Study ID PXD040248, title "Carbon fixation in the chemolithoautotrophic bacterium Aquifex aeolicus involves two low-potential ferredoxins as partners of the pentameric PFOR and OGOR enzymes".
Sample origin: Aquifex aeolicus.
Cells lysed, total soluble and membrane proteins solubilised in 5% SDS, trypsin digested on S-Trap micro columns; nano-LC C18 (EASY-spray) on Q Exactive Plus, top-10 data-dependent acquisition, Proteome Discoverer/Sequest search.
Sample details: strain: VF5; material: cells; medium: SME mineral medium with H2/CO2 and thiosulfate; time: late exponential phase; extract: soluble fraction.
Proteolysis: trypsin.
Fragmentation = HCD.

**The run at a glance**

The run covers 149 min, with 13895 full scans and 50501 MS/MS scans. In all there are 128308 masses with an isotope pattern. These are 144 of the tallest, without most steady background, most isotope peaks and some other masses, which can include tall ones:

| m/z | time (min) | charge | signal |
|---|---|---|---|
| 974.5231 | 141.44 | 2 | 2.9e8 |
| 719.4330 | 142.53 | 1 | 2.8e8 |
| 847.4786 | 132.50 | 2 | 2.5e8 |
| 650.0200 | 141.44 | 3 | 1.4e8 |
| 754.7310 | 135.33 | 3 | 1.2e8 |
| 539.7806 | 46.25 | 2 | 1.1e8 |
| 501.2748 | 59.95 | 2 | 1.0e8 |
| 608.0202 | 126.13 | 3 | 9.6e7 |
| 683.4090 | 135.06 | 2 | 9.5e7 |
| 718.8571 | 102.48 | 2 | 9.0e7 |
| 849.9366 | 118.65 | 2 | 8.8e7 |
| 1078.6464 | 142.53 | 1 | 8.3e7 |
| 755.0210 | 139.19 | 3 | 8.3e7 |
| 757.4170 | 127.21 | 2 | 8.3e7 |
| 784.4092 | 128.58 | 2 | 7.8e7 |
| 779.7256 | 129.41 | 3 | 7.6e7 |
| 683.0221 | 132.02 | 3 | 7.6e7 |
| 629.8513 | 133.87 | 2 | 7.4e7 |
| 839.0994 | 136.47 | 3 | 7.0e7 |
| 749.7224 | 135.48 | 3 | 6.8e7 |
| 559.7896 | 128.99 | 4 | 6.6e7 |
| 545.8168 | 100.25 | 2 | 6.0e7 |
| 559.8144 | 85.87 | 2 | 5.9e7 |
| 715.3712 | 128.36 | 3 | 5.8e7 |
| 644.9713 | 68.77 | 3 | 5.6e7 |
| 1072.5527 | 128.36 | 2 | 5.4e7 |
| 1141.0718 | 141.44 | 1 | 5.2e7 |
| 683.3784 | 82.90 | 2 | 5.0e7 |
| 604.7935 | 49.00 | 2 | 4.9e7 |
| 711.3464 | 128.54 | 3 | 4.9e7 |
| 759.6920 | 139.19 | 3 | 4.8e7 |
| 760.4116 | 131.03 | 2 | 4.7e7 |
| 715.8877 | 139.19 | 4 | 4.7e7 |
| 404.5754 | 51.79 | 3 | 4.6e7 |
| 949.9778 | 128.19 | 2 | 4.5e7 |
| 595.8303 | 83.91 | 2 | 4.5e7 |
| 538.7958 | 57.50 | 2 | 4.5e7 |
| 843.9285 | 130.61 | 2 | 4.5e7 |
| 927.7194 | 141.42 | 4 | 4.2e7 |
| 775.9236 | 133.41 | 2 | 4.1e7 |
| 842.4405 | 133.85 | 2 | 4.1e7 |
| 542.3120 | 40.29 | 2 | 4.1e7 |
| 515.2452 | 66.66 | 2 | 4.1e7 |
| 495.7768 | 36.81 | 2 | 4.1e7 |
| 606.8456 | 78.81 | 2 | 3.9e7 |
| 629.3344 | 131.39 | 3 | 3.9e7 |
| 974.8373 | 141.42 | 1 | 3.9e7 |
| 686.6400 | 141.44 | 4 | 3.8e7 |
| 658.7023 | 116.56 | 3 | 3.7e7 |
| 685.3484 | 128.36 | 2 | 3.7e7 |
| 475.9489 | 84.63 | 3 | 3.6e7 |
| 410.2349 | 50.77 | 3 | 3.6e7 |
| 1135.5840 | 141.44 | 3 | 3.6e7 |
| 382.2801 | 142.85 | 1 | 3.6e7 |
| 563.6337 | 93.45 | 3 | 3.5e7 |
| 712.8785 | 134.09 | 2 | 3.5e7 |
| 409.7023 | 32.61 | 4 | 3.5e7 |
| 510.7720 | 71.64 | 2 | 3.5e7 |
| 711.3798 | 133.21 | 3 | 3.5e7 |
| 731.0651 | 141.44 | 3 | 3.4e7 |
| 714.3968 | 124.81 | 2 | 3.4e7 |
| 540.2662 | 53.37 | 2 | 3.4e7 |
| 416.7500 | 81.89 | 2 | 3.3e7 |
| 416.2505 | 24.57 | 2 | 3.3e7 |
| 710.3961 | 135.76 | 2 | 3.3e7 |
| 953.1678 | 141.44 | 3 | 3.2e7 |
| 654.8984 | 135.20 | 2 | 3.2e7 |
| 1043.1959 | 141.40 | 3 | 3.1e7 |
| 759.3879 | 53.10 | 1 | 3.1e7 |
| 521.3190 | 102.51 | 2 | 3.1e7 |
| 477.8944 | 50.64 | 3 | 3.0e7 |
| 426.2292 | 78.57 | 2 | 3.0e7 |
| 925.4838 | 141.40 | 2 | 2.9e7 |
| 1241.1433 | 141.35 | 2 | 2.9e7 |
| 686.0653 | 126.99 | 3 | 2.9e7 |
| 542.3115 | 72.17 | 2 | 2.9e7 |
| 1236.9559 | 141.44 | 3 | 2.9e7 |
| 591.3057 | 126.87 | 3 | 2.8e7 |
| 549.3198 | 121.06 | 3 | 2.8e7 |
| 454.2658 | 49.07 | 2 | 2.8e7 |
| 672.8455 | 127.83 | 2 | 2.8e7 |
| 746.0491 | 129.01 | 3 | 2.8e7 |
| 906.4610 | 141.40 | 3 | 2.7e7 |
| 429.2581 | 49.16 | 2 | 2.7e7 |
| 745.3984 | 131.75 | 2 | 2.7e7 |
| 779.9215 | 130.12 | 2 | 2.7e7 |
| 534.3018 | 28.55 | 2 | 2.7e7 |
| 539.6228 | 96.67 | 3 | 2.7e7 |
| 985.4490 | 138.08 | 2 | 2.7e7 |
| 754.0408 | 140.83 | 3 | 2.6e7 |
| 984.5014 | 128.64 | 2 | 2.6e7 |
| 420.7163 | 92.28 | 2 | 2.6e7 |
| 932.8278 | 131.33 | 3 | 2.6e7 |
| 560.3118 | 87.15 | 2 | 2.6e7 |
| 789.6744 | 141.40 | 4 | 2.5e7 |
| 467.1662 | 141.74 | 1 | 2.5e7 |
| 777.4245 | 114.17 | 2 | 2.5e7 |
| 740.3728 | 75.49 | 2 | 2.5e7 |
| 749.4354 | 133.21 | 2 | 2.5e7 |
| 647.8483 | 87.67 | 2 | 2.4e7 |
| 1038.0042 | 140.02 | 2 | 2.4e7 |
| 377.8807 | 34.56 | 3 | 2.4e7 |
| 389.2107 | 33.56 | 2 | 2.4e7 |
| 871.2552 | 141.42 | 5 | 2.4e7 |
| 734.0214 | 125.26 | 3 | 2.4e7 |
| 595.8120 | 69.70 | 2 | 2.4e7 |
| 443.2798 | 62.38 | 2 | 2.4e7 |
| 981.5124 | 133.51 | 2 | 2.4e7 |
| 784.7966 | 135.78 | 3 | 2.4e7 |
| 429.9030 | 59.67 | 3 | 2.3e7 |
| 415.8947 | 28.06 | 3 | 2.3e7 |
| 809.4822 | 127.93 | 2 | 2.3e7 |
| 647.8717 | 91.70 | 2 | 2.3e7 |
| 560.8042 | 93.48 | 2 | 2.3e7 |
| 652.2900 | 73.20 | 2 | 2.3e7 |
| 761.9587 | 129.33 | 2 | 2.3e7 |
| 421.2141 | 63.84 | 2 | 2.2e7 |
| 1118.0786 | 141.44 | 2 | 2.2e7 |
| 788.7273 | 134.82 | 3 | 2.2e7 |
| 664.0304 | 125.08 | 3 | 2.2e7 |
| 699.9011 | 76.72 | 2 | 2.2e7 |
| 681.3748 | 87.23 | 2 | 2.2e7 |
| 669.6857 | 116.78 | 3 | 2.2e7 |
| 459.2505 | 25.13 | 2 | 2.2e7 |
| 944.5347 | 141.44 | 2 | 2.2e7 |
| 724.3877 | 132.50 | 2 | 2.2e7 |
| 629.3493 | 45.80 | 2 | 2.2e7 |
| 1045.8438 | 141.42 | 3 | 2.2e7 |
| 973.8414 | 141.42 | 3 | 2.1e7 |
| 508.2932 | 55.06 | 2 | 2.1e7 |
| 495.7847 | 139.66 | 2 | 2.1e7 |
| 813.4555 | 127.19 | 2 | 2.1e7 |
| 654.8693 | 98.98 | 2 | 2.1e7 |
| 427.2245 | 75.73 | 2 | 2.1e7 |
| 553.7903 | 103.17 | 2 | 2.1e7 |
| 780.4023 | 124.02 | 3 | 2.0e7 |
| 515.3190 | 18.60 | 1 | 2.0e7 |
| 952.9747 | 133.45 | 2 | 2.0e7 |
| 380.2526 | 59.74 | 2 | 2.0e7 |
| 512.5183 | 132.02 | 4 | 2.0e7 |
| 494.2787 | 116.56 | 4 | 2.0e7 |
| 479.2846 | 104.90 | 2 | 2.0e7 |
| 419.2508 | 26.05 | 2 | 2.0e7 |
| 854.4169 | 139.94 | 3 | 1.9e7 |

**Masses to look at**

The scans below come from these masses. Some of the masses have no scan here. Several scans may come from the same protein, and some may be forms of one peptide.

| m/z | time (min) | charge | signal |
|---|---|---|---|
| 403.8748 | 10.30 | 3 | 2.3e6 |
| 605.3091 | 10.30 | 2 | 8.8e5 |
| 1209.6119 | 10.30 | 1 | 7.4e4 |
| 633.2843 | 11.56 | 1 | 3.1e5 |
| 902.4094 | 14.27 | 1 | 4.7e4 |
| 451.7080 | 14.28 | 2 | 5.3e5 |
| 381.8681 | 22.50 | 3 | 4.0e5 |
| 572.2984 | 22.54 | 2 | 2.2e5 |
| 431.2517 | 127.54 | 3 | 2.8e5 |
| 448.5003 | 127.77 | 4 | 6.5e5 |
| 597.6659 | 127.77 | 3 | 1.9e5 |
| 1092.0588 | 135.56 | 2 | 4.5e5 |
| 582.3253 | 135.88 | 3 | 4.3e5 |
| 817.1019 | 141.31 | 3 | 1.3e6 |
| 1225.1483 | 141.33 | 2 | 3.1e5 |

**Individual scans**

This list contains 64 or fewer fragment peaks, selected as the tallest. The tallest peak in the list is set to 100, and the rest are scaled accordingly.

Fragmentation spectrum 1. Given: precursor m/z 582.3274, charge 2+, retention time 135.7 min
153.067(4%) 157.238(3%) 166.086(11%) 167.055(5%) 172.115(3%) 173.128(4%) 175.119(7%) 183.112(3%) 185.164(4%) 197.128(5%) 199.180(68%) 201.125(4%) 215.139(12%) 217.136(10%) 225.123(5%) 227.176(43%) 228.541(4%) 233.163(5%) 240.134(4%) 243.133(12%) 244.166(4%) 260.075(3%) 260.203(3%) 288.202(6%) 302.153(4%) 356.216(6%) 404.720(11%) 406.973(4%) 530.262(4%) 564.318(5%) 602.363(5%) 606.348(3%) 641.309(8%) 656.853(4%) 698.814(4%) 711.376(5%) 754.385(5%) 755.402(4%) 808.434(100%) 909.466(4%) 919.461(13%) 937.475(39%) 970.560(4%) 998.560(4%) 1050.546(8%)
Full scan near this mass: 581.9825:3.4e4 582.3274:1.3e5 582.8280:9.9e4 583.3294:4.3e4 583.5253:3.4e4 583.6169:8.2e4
Leading candidate: LLEPFRELF
P(correct): 0.99
Other possibilities: none close
Source protein: GMP synthase [glutamine-hydrolyzing] (guaA, O66601)
Explained peaks:
153.067(4%) [unknown] 157.238(3%) [unknown] 166.086(11%) [y1] 167.055(5%) [unknown] 172.115(3%) [unknown] 173.128(4%) [unknown] 175.119(7%) [unknown] 183.112(3%) [unknown] 185.164(4%) [unknown] 197.128(5%) [unknown] 199.180(68%) [a2] 201.125(4%) [unknown] 215.139(12%) [int. LE-CO] 217.136(10%) [unknown] 225.123(5%) [int. LE-H2O] 227.176(43%) [b2] 228.541(4%) [unknown] 233.163(5%) [unknown] 240.134(4%) [unknown] 243.133(12%) [int. LE] 244.166(4%) [unknown] 260.075(3%) [unknown] 260.203(3%) [unknown] 288.202(6%) [unknown] 302.153(4%) [unknown] 356.216(6%) [b3] 404.720(11%) [y6 2+] 406.973(4%) [unknown] 530.262(4%) [unknown] 564.318(5%) [y4] 602.363(5%) [unknown] 606.348(3%) [unknown] 641.309(8%) [unknown] 656.853(4%) [unknown] 698.814(4%) [unknown] 711.376(5%) [y5] 754.385(5%) [unknown] 755.402(4%) [unknown] 808.434(100%) [y6] 909.466(4%) [unknown] 919.461(13%) [y7-H2O] 937.475(39%) [y7] 970.560(4%) [unknown] 998.560(4%) [b8] 1050.546(8%) [y8]

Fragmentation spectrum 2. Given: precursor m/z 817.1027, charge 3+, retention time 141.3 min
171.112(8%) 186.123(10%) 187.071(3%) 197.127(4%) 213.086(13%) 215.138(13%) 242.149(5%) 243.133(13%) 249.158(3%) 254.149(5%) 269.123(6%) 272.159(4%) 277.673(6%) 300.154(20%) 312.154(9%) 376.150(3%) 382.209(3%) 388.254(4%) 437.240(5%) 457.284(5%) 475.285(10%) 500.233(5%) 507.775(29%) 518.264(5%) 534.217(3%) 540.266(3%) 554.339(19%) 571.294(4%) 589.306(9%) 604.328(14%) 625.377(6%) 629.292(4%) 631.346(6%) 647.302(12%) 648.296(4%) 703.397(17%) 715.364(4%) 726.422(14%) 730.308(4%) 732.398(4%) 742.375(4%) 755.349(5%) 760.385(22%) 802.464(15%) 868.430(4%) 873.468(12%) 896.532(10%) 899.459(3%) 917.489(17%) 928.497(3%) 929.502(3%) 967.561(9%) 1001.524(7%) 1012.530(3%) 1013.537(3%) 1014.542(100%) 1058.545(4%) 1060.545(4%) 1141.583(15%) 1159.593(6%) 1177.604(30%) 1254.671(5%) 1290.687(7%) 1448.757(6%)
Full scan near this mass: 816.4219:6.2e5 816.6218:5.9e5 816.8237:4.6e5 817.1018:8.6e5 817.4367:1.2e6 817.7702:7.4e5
Leading candidate: IEGAEFLLQGTLYPDVVESAGIK
P(correct): 0.99
Other possibilities: none close
Source protein: GMP synthase [glutamine-hydrolyzing] (guaA, O66601)
Explained peaks:
171.112(8%) [int. GI] 186.123(10%) [unknown] 187.071(3%) [int. EG] 197.127(4%) [unknown] 213.086(13%) [int. PD] 215.138(13%) [a2] 242.149(5%) [int. LQ] 243.133(13%) [b2] 249.158(3%) [unknown] 254.149(5%) [unknown] 269.123(6%) [unknown] 272.159(4%) [a3] 277.673(6%) [unknown] 300.154(20%) [b3] 312.154(9%) [int. PDV] 376.150(3%) [int. YPD] 382.209(3%) [unknown] 388.254(4%) [y4] 437.240(5%) [unknown] 457.284(5%) [unknown] 475.285(10%) [y5] 500.233(5%) [b5] 507.775(29%) [y10 2+] 518.264(5%) [unknown] 534.217(3%) [unknown] 540.266(3%) [int. PDVVE] 554.339(19%) [unknown] 571.294(4%) [unknown] 589.306(9%) [y11 2+] 604.328(14%) [y6] 625.377(6%) [unknown] 629.292(4%) [b6-H2O] 631.346(6%) [unknown] 647.302(12%) [b6] 648.296(4%) [unknown] 703.397(17%) [y7] 715.364(4%) [unknown] 726.422(14%) [unknown] 730.308(4%) [unknown] 732.398(4%) [unknown] 742.375(4%) [b7-H2O] 755.349(5%) [unknown] 760.385(22%) [b7] 802.464(15%) [y8] 868.430(4%) [unknown] 873.468(12%) [b8] 896.532(10%) [unknown] 899.459(3%) [unknown] 917.489(17%) [y9] 928.497(3%) [unknown] 929.502(3%) [unknown] 967.561(9%) [unknown] 1001.524(7%) [b9] 1012.530(3%) [unknown] 1013.537(3%) [unknown] 1014.542(100%) [y10] 1058.545(4%) [b10] 1060.545(4%) [unknown] 1141.583(15%) [b11-H2O] 1159.593(6%) [b11] 1177.604(30%) [y11] 1254.671(5%) [b12-H2O] 1290.687(7%) [y12] 1448.757(6%) [y14]

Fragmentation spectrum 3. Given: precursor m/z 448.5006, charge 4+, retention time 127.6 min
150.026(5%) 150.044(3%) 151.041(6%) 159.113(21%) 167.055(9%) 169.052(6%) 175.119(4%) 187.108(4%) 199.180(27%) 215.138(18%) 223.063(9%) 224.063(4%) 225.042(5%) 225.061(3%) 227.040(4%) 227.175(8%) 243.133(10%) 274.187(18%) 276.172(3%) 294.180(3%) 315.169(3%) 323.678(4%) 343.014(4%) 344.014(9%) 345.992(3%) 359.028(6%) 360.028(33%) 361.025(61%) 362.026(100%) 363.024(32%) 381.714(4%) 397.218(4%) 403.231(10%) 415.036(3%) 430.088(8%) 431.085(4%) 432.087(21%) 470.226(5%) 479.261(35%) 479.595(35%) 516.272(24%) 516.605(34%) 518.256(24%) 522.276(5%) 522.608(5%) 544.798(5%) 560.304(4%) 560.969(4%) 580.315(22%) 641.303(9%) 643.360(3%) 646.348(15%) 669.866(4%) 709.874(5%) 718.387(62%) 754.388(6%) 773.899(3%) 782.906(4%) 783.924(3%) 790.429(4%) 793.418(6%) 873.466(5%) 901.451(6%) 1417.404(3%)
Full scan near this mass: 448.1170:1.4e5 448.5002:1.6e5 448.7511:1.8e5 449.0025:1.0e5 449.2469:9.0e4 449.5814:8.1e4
Compared with scan 1, this peptide measures about 627.33 Da heavier. The peaks in common include that scan's b2. Shifted by that mass, divided by the ion's charge: scan 1's y1 to 793.418 (y6 here), y6 2+ to 718.387 (y11 2+ here).
Leading candidate: LLEPFRELFKDEVR
P(correct): 0.99
Other possibilities: none close
Source protein: GMP synthase [glutamine-hydrolyzing] (guaA, O66601)
Explained peaks:
150.026(5%) [unknown] 150.044(3%) [unknown] 151.041(6%) [unknown] 159.113(21%) [unknown] 167.055(9%) [unknown] 169.052(6%) [unknown] 175.119(4%) [y1] 187.108(4%) [unknown] 199.180(27%) [a2] 215.138(18%) [unknown] 223.063(9%) [unknown] 224.063(4%) [unknown] 225.042(5%) [unknown] 225.061(3%) [unknown] 227.040(4%) [unknown] 227.175(8%) [b2] 243.133(10%) [unknown] 274.187(18%) [y2] 276.172(3%) [unknown] 294.180(3%) [unknown] 315.169(3%) [y5-NH3 2+] 323.678(4%) [y5 2+] 343.014(4%) [unknown] 344.014(9%) [unknown] 345.992(3%) [unknown] 359.028(6%) [unknown] 360.028(33%) [unknown] 361.025(61%) [unknown] 362.026(100%) [unknown] 363.024(32%) [unknown] 381.714(4%) [unknown] 397.218(4%) [y6 2+] 403.231(10%) [y3] 415.036(3%) [unknown] 430.088(8%) [unknown] 431.085(4%) [unknown] 432.087(21%) [unknown] 470.226(5%) [unknown] 479.261(35%) [y11 3+] 479.595(35%) [y11 3+ iso1] 516.272(24%) [unknown] 516.605(34%) [unknown] 518.256(24%) [y4] 522.276(5%) [y12 3+] 522.608(5%) [y12 3+ iso1] 544.798(5%) [unknown] 560.304(4%) [unknown] 560.969(4%) [unknown] 580.315(22%) [unknown] 641.303(9%) [unknown] 643.360(3%) [int. PFREL] 646.348(15%) [y5] 669.866(4%) [y10 2+] 709.874(5%) [y11-NH3 2+] 718.387(62%) [y11 2+] 754.388(6%) [unknown] 773.899(3%) [y12-H2O 2+] 782.906(4%) [y12 2+] 783.924(3%) [unknown] 790.429(4%) [unknown] 793.418(6%) [y6] 873.466(5%) [unknown] 901.451(6%) [unknown] 1417.404(3%) [unknown]

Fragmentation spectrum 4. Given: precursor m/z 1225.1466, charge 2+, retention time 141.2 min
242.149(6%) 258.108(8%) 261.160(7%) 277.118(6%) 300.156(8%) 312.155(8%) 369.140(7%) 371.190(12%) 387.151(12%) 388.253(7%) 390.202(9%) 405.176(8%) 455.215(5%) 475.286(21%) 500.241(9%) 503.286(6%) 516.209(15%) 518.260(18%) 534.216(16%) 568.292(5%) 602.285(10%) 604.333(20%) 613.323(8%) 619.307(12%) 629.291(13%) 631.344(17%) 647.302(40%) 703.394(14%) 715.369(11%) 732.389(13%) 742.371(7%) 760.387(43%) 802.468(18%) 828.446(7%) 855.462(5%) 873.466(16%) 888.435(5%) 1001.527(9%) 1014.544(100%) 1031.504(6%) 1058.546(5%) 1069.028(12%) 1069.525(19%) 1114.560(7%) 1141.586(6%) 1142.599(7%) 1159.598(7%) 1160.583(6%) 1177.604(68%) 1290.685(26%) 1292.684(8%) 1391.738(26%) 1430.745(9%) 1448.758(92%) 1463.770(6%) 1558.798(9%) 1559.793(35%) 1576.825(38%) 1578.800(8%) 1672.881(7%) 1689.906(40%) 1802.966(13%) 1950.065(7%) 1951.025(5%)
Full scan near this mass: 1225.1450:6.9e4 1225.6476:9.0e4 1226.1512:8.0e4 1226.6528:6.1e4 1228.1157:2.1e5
Same neutral mass as scan 2, in a different charge state and at about the same time. The peaks in common include scan 2's y5, y6, y7, y8, y10, y11, y12 and y14.
Leading candidate: IEGAEFLLQGTLYPDVVESAGIK
P(correct): 0.99
Other possibilities: none close
Source protein: GMP synthase [glutamine-hydrolyzing] (guaA, O66601)
Explained peaks:
242.149(6%) [int. LQ] 258.108(8%) [int. EGA] 261.160(7%) [int. FL] 277.118(6%) [int. EF] 300.156(8%) [b3] 312.155(8%) [int. PDV] 369.140(7%) [unknown] 371.190(12%) [b4] 387.151(12%) [int. EGAE] 388.253(7%) [y4] 390.202(9%) [int. EFL] 405.176(8%) [int. GAEF] 455.215(5%) [unknown] 475.286(21%) [y5] 500.241(9%) [b5] 503.286(6%) [int. EFLL] 516.209(15%) [unknown] 518.260(18%) [unknown] 534.216(16%) [unknown] 568.292(5%) [unknown] 602.285(10%) [unknown] 604.333(20%) [y6] 613.323(8%) [unknown] 619.307(12%) [a6] 629.291(13%) [b6-H2O] 631.344(17%) [unknown] 647.302(40%) [b6] 703.394(14%) [y7] 715.369(11%) [unknown] 732.389(13%) [a7] 742.371(7%) [b7-H2O] 760.387(43%) [b7] 802.468(18%) [y8] 828.446(7%) [unknown] 855.462(5%) [b8-H2O] 873.466(16%) [b8] 888.435(5%) [unknown] 1001.527(9%) [b9] 1014.544(100%) [y10] 1031.504(6%) [unknown] 1058.546(5%) [b10] 1069.028(12%) [unknown] 1069.525(19%) [unknown] 1114.560(7%) [unknown] 1141.586(6%) [b11-H2O] 1142.599(7%) [b11-H2O iso1] 1159.598(7%) [b11] 1160.583(6%) [y11-NH3] 1177.604(68%) [y11] 1290.685(26%) [y12] 1292.684(8%) [unknown] 1391.738(26%) [y13] 1430.745(9%) [y14-H2O] 1448.758(92%) [y14] 1463.770(6%) [unknown] 1558.798(9%) [y15-H2O] 1559.793(35%) [y15-NH3] 1576.825(38%) [y15] 1578.800(8%) [unknown] 1672.881(7%) [y16-NH3] 1689.906(40%) [y16] 1802.966(13%) [y17] 1950.065(7%) [y18] 1951.025(5%) [unknown]

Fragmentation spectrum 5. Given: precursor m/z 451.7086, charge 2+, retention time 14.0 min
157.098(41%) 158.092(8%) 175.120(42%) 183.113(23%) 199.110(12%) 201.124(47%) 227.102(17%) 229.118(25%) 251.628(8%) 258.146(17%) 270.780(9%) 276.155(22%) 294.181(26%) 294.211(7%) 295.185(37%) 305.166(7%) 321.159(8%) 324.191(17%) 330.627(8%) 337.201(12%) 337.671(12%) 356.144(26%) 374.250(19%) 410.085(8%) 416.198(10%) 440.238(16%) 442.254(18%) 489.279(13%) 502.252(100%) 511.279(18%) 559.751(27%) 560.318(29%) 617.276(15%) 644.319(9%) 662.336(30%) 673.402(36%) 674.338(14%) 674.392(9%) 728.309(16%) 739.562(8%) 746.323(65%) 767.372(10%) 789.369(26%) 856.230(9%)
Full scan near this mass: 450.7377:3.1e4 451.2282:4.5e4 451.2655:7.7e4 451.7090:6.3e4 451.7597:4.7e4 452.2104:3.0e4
Leading candidate: GVEDPEEK
P(correct): 0.95
Other possibilities: none close
Source protein: GMP synthase [glutamine-hydrolyzing] (guaA, O66601)
Explained peaks:
157.098(41%) [b2] 158.092(8%) [unknown] 175.120(42%) [unknown] 183.113(23%) [unknown] 199.110(12%) [unknown] 201.124(47%) [unknown] 227.102(17%) [unknown] 229.118(25%) [unknown] 251.628(8%) [y4 2+] 258.146(17%) [a3] 270.780(9%) [unknown] 276.155(22%) [y2] 294.181(26%) [unknown] 294.211(7%) [unknown] 295.185(37%) [unknown] 305.166(7%) [unknown] 321.159(8%) [unknown] 324.191(17%) [unknown] 330.627(8%) [unknown] 337.201(12%) [unknown] 337.671(12%) [unknown] 356.144(26%) [int. PEE] 374.250(19%) [unknown] 410.085(8%) [unknown] 416.198(10%) [unknown] 440.238(16%) [unknown] 442.254(18%) [unknown] 489.279(13%) [unknown] 502.252(100%) [y4] 511.279(18%) [unknown] 559.751(27%) [unknown] 560.318(29%) [unknown] 617.276(15%) [y5] 644.319(9%) [unknown] 662.336(30%) [unknown] 673.402(36%) [unknown] 674.338(14%) [unknown] 674.392(9%) [unknown] 728.309(16%) [y6-H2O] 739.562(8%) [unknown] 746.323(65%) [y6] 767.372(10%) [unknown] 789.369(26%) [unknown] 856.230(9%) [unknown]

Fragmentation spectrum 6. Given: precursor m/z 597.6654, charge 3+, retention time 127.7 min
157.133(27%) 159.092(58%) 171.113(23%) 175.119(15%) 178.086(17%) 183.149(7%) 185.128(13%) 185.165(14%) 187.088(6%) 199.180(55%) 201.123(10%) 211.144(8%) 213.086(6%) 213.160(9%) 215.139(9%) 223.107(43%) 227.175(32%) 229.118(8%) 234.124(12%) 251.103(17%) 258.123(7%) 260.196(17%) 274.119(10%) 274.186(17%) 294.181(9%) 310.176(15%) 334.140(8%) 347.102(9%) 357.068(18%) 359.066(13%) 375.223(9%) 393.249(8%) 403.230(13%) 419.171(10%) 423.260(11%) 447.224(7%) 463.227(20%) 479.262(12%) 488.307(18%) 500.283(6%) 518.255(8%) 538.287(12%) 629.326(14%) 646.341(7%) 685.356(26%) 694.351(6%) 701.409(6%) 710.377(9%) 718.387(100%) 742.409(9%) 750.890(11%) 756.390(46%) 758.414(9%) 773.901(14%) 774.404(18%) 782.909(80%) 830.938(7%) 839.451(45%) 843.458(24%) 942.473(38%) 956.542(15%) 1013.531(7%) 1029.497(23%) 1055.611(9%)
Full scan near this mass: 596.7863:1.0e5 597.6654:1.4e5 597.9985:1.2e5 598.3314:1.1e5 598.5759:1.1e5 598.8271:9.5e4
Same neutral mass as scan 3, in a different charge state and at about the same time. The peaks in common include scan 3's b2, y1, y2, y3, y4, y11 2+, y11 3+ and y12 2+.
Leading candidate: LLEPFRELFKDEVR
P(correct): 0.99
Other possibilities: none close
Source protein: GMP synthase [glutamine-hydrolyzing] (guaA, O66601)
Explained peaks:
157.133(27%) [unknown] 159.092(58%) [unknown] 171.113(23%) [unknown] 175.119(15%) [y1] 178.086(17%) [unknown] 183.149(7%) [unknown] 185.128(13%) [unknown] 185.165(14%) [unknown] 187.088(6%) [unknown] 199.180(55%) [a2] 201.123(10%) [unknown] 211.144(8%) [unknown] 213.086(6%) [unknown] 213.160(9%) [unknown] 215.139(9%) [unknown] 223.107(43%) [unknown] 227.175(32%) [b2] 229.118(8%) [unknown] 234.124(12%) [unknown] 251.103(17%) [unknown] 258.123(7%) [unknown] 260.196(17%) [unknown] 274.119(10%) [unknown] 274.186(17%) [y2] 294.181(9%) [unknown] 310.176(15%) [unknown] 334.140(8%) [unknown] 347.102(9%) [unknown] 357.068(18%) [unknown] 359.066(13%) [unknown] 375.223(9%) [unknown] 393.249(8%) [unknown] 403.230(13%) [y3] 419.171(10%) [unknown] 423.260(11%) [unknown] 447.224(7%) [unknown] 463.227(20%) [unknown] 479.262(12%) [y11 3+] 488.307(18%) [unknown] 500.283(6%) [unknown] 518.255(8%) [y4] 538.287(12%) [unknown] 629.326(14%) [y5-NH3] 646.341(7%) [unknown] 685.356(26%) [unknown] 694.351(6%) [unknown] 701.409(6%) [unknown] 710.377(9%) [unknown] 718.387(100%) [y11 2+] 742.409(9%) [unknown] 750.890(11%) [b12-NH3 2+] 756.390(46%) [unknown] 758.414(9%) [unknown] 773.901(14%) [y12-H2O 2+] 774.404(18%) [y12-NH3 2+] 782.909(80%) [y12 2+] 830.938(7%) [y13-NH3 2+] 839.451(45%) [y13 2+] 843.458(24%) [unknown] 942.473(38%) [unknown] 956.542(15%) [unknown] 1013.531(7%) [unknown] 1029.497(23%) [unknown] 1055.611(9%) [unknown]
Probably mixed in: YSWAFDLYK/2 at m/z 596.79, with 251.103 b2, 310.176 y2, 423.260 y3, 538.287 y4, 685.356 y5, 756.390 y6, 942.473 y7, 1029.497 y8

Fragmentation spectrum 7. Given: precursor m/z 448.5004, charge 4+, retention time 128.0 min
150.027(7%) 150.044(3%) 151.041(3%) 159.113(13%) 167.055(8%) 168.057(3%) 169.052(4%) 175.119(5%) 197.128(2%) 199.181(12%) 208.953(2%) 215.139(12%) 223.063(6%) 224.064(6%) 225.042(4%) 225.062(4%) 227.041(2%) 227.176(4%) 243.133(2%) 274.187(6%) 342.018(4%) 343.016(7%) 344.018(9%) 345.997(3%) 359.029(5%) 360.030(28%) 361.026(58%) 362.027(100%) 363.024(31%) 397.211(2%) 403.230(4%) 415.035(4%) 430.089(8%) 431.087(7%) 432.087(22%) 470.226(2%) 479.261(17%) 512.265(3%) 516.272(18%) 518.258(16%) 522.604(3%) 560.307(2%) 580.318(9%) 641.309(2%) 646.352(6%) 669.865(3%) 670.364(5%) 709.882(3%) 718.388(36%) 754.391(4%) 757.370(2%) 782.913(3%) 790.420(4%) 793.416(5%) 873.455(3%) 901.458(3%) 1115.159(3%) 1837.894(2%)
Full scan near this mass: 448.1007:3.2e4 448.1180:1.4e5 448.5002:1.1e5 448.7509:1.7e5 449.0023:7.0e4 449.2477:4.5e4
The same precursor as scan 3 and at about the same time. The peaks in common include that scan's y4, y5, y6, y6 2+, y10 2+, y11 2+, y11 3+ and y12 2+.
Leading candidate: LLEPFRELFKDEVR
P(correct): 0.99
Other possibilities: none close
Source protein: GMP synthase [glutamine-hydrolyzing] (guaA, O66601)
Explained peaks:
150.027(7%) [unknown] 150.044(3%) [unknown] 151.041(3%) [unknown] 159.113(13%) [unknown] 167.055(8%) [unknown] 168.057(3%) [unknown] 169.052(4%) [unknown] 175.119(5%) [y1] 197.128(2%) [unknown] 199.181(12%) [a2] 208.953(2%) [unknown] 215.139(12%) [unknown] 223.063(6%) [unknown] 224.064(6%) [unknown] 225.042(4%) [unknown] 225.062(4%) [unknown] 227.041(2%) [unknown] 227.176(4%) [b2] 243.133(2%) [unknown] 274.187(6%) [y2] 342.018(4%) [unknown] 343.016(7%) [unknown] 344.018(9%) [unknown] 345.997(3%) [unknown] 359.029(5%) [unknown] 360.030(28%) [unknown] 361.026(58%) [unknown] 362.027(100%) [unknown] 363.024(31%) [unknown] 397.211(2%) [y6 2+] 403.230(4%) [y3] 415.035(4%) [unknown] 430.089(8%) [unknown] 431.087(7%) [unknown] 432.087(22%) [unknown] 470.226(2%) [unknown] 479.261(17%) [y11 3+] 512.265(3%) [unknown] 516.272(18%) [unknown] 518.258(16%) [y4] 522.604(3%) [unknown] 560.307(2%) [unknown] 580.318(9%) [unknown] 641.309(2%) [unknown] 646.352(6%) [y5] 669.865(3%) [y10 2+] 670.364(5%) [unknown] 709.882(3%) [y11-NH3 2+] 718.388(36%) [y11 2+] 754.391(4%) [unknown] 757.370(2%) [unknown] 782.913(3%) [y12 2+] 790.420(4%) [int. PFRELF] 793.416(5%) [y6] 873.455(3%) [unknown] 901.458(3%) [unknown] 1115.159(3%) [unknown] 1837.894(2%) [unknown]

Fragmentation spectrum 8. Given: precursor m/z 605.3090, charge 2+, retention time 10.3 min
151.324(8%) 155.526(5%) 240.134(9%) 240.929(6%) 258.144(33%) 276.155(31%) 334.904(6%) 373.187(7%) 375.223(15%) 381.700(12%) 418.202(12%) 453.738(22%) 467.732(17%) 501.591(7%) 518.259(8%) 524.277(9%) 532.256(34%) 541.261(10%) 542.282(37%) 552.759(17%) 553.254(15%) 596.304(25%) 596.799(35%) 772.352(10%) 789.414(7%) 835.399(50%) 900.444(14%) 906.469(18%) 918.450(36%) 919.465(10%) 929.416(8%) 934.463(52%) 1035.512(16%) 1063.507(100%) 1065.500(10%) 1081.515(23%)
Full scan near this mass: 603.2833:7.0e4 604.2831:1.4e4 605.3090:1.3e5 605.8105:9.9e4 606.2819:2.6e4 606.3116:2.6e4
Leading candidate: YKEREEVEK
P(correct): 0.98
Other possibilities: none close
Source protein: GMP synthase [glutamine-hydrolyzing] (guaA, O66601)
Explained peaks:
151.324(8%) [unknown] 155.526(5%) [unknown] 240.134(9%) [unknown] 240.929(6%) [unknown] 258.144(33%) [y2-H2O] 276.155(31%) [y2] 334.904(6%) [unknown] 373.187(7%) [unknown] 375.223(15%) [y3] 381.700(12%) [unknown] 418.202(12%) [b6 2+] 453.738(22%) [unknown] 467.732(17%) [b7 2+] 501.591(7%) [unknown] 518.259(8%) [unknown] 524.277(9%) [unknown] 532.256(34%) [b8 2+] 541.261(10%) [unknown] 542.282(37%) [unknown] 552.759(17%) [unknown] 553.254(15%) [unknown] 596.304(25%) [parent-H2O 2+] 596.799(35%) [parent-NH3 2+] 772.352(10%) [unknown] 789.414(7%) [y6] 835.399(50%) [b6] 900.444(14%) [y7-H2O] 906.469(18%) [a7] 918.450(36%) [y7] 919.465(10%) [unknown] 929.416(8%) [unknown] 934.463(52%) [b7] 1035.512(16%) [a8] 1063.507(100%) [b8] 1065.500(10%) [unknown] 1081.515(23%) [unknown]

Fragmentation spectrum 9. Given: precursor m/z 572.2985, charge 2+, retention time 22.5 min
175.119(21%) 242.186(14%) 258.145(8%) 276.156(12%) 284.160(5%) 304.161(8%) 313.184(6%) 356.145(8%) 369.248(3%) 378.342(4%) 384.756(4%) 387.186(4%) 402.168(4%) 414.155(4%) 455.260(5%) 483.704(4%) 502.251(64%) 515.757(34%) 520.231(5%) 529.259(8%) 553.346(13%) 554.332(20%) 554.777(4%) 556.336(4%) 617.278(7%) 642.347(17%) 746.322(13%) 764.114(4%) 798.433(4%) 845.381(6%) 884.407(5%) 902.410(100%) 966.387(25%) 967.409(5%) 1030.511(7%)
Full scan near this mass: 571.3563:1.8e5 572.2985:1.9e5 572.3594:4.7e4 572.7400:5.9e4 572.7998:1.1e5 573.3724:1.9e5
Relative to scan 5, the neutral mass is about 241.18 Da heavier. The peaks in common include that scan's y2, y4, y5 and y6.
Leading candidate: LKGVEDPEEK
P(correct): 0.99
Other possibilities: none close
Source protein: GMP synthase [glutamine-hydrolyzing] (guaA, O66601)
Explained peaks:
175.119(21%) [unknown] 242.186(14%) [b2] 258.145(8%) [y2-H2O] 276.156(12%) [y2] 284.160(5%) [unknown] 304.161(8%) [unknown] 313.184(6%) [unknown] 356.145(8%) [int. PEE] 369.248(3%) [unknown] 378.342(4%) [unknown] 384.756(4%) [unknown] 387.186(4%) [y3-H2O] 402.168(4%) [unknown] 414.155(4%) [unknown] 455.260(5%) [unknown] 483.704(4%) [unknown] 502.251(64%) [y4] 515.757(34%) [y9 2+] 520.231(5%) [unknown] 529.259(8%) [unknown] 553.346(13%) [unknown] 554.332(20%) [unknown] 554.777(4%) [unknown] 556.336(4%) [unknown] 617.278(7%) [y5] 642.347(17%) [b6] 746.322(13%) [y6] 764.114(4%) [unknown] 798.433(4%) [unknown] 845.381(6%) [unknown] 884.407(5%) [y8-H2O] 902.410(100%) [y8] 966.387(25%) [unknown] 967.409(5%) [unknown] 1030.511(7%) [y9]

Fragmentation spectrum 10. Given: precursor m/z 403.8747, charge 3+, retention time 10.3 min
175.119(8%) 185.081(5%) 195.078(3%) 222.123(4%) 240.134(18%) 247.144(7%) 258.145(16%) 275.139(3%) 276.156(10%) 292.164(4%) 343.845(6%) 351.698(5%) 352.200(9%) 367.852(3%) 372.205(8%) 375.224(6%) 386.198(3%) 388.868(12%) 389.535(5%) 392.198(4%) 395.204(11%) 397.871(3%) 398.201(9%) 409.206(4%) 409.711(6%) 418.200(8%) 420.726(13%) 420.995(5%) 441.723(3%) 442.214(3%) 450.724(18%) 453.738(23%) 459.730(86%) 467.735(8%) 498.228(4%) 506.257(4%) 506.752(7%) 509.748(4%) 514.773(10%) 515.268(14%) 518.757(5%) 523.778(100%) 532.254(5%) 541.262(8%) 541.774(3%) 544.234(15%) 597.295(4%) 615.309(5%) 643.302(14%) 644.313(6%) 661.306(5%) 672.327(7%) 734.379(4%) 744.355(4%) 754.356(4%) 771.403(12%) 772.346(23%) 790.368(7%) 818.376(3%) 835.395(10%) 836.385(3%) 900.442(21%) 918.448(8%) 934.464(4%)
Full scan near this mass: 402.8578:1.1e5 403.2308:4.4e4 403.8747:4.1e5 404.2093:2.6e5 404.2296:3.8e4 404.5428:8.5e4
The same neutral mass as scan 8, in a different charge state and at about the same time. The peaks in common include scan 8's b6, b6 2+, b7, b7 2+, b8 2+, y2, y3 and y7.
Leading candidate: YKEREEVEK
P(correct): 0.99
Other possibilities: none close
Source protein: GMP synthase [glutamine-hydrolyzing] (guaA, O66601)
Explained peaks:
175.119(8%) [unknown] 185.081(5%) [unknown] 195.078(3%) [unknown] 222.123(4%) [unknown] 240.134(18%) [unknown] 247.144(7%) [unknown] 258.145(16%) [y2-H2O] 275.139(3%) [b2-NH3] 276.156(10%) [y2] 292.164(4%) [b2] 343.845(6%) [unknown] 351.698(5%) [unknown] 352.200(9%) [unknown] 367.852(3%) [unknown] 372.205(8%) [unknown] 375.224(6%) [y3] 386.198(3%) [y6-H2O 2+] 388.868(12%) [unknown] 389.535(5%) [unknown] 392.198(4%) [unknown] 395.204(11%) [y6 2+] 397.871(3%) [parent-H2O 3+] 398.201(9%) [parent-NH3 3+] 409.206(4%) [unknown] 409.711(6%) [unknown] 418.200(8%) [b6 2+] 420.726(13%) [unknown] 420.995(5%) [unknown] 441.723(3%) [unknown] 442.214(3%) [unknown] 450.724(18%) [y7-H2O 2+] 453.738(23%) [unknown] 459.730(86%) [y7 2+] 467.735(8%) [b7 2+] 498.228(4%) [unknown] 506.257(4%) [unknown] 506.752(7%) [unknown] 509.748(4%) [unknown] 514.773(10%) [y8-H2O 2+] 515.268(14%) [y8-NH3 2+] 518.757(5%) [unknown] 523.778(100%) [y8 2+] 532.254(5%) [b8 2+] 541.262(8%) [unknown] 541.774(3%) [unknown] 544.234(15%) [int. EREE] 597.295(4%) [unknown] 615.309(5%) [unknown] 643.302(14%) [unknown] 644.313(6%) [unknown] 661.306(5%) [unknown] 672.327(7%) [unknown] 734.379(4%) [unknown] 744.355(4%) [unknown] 754.356(4%) [unknown] 771.403(12%) [y6-H2O] 772.346(23%) [unknown] 790.368(7%) [unknown] 818.376(3%) [b6-NH3] 835.395(10%) [b6] 836.385(3%) [unknown] 900.442(21%) [y7-H2O] 918.448(8%) [y7] 934.464(4%) [b7]

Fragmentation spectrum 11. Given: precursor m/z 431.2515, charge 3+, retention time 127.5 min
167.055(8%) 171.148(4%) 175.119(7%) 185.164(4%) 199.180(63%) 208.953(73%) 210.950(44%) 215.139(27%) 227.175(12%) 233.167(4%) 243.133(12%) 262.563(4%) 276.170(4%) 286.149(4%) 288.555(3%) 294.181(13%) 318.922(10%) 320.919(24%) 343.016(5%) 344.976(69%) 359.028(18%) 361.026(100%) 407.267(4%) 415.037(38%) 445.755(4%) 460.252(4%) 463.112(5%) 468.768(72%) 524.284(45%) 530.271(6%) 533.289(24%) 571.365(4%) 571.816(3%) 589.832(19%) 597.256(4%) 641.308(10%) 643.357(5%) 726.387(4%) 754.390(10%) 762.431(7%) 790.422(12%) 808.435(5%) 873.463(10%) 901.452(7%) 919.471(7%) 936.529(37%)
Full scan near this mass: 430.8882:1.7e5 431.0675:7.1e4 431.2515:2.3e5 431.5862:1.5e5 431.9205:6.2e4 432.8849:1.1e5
Compared with scan 1, this peptide measures about 128.09 Da heavier. Shared peaks include scan 1's b2. Shifted by that mass, divided by the ion's charge: scan 1's y1 to 294.181 (y2 here), y6 to 936.529 (y7 here), y6 2+ to 468.768 (y7 2+ here).
Leading candidate: LLEPFRELFK
P(correct): 0.99
Other possibilities: none close
Source protein: GMP synthase [glutamine-hydrolyzing] (guaA, O66601)
Explained peaks:
167.055(8%) [unknown] 171.148(4%) [unknown] 175.119(7%) [unknown] 185.164(4%) [unknown] 199.180(63%) [a2] 208.953(73%) [unknown] 210.950(44%) [unknown] 215.139(27%) [unknown] 227.175(12%) [b2] 233.167(4%) [unknown] 243.133(12%) [unknown] 262.563(4%) [unknown] 276.170(4%) [y2-H2O] 286.149(4%) [unknown] 288.555(3%) [unknown] 294.181(13%) [y2] 318.922(10%) [unknown] 320.919(24%) [unknown] 343.016(5%) [unknown] 344.976(69%) [unknown] 359.028(18%) [unknown] 361.026(100%) [unknown] 407.267(4%) [y3] 415.037(38%) [unknown] 445.755(4%) [unknown] 460.252(4%) [y7-NH3 2+] 463.112(5%) [unknown] 468.768(72%) [y7 2+] 524.284(45%) [y8-H2O 2+] 530.271(6%) [int. EPFR] 533.289(24%) [y8 2+] 571.365(4%) [unknown] 571.816(3%) [unknown] 589.832(19%) [y9 2+] 597.256(4%) [unknown] 641.308(10%) [unknown] 643.357(5%) [int. PFREL] 726.387(4%) [unknown] 754.390(10%) [unknown] 762.431(7%) [unknown] 790.422(12%) [int. PFRELF] 808.435(5%) [unknown] 873.463(10%) [unknown] 901.452(7%) [unknown] 919.471(7%) [unknown] 936.529(37%) [y7]

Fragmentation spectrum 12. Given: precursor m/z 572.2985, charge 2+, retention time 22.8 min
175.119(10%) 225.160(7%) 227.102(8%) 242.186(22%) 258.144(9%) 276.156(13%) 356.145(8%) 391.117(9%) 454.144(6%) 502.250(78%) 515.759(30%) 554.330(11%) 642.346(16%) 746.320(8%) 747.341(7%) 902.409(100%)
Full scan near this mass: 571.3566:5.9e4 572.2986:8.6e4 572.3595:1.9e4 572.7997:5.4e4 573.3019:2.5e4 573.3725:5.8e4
Same precursor as scan 9 and at about the same time. The peaks in common include scan 9's b2, b6, y2, y4, y6, y8 and y9 2+.
Leading candidate: LKGVEDPEEK
P(correct): 0.99
Other possibilities: none close
Source protein: GMP synthase [glutamine-hydrolyzing] (guaA, O66601)
Explained peaks:
175.119(10%) [unknown] 225.160(7%) [b2-NH3] 227.102(8%) [int. PE] 242.186(22%) [b2] 258.144(9%) [y2-H2O] 276.156(13%) [y2] 356.145(8%) [int. PEE] 391.117(9%) [unknown] 454.144(6%) [unknown] 502.250(78%) [y4] 515.759(30%) [y9 2+] 554.330(11%) [unknown] 642.346(16%) [b6] 746.320(8%) [y6] 747.341(7%) [unknown] 902.409(100%) [y8]

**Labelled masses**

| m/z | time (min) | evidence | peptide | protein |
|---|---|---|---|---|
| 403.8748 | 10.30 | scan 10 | YKEREEVEK | guaA |
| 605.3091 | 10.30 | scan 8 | YKEREEVEK | guaA |
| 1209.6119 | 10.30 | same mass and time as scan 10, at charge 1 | YKEREEVEK | guaA |
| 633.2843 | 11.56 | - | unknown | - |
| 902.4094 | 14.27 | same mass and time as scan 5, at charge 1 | GVEDPEEK | guaA |
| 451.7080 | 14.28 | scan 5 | GVEDPEEK | guaA |
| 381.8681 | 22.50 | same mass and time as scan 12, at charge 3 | LKGVEDPEEK | guaA |
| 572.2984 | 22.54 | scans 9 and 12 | LKGVEDPEEK | guaA |
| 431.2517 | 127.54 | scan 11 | LLEPFRELFK | guaA |
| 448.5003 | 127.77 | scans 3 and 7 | LLEPFRELFKDEVR | guaA |
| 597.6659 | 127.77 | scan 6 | LLEPFRELFKDEVR | guaA |
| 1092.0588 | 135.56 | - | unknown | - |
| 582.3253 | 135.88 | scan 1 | LLEPFRELF | guaA |
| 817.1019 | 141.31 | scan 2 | IEGAEFLLQGTLYPDVVESAGIK | guaA |
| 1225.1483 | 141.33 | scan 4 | IEGAEFLLQGTLYPDVVESAGIK | guaA |

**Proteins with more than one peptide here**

- Scans 1, 2, 3, 4, 5, 6, 7, 8, 9, 10, 11 and 12: 7 peptides of GMP synthase [glutamine-hydrolyzing] (guaA, O66601). These scans cover residues 255-263, 285-294, 313-335 and 357-370 of its 510 residues.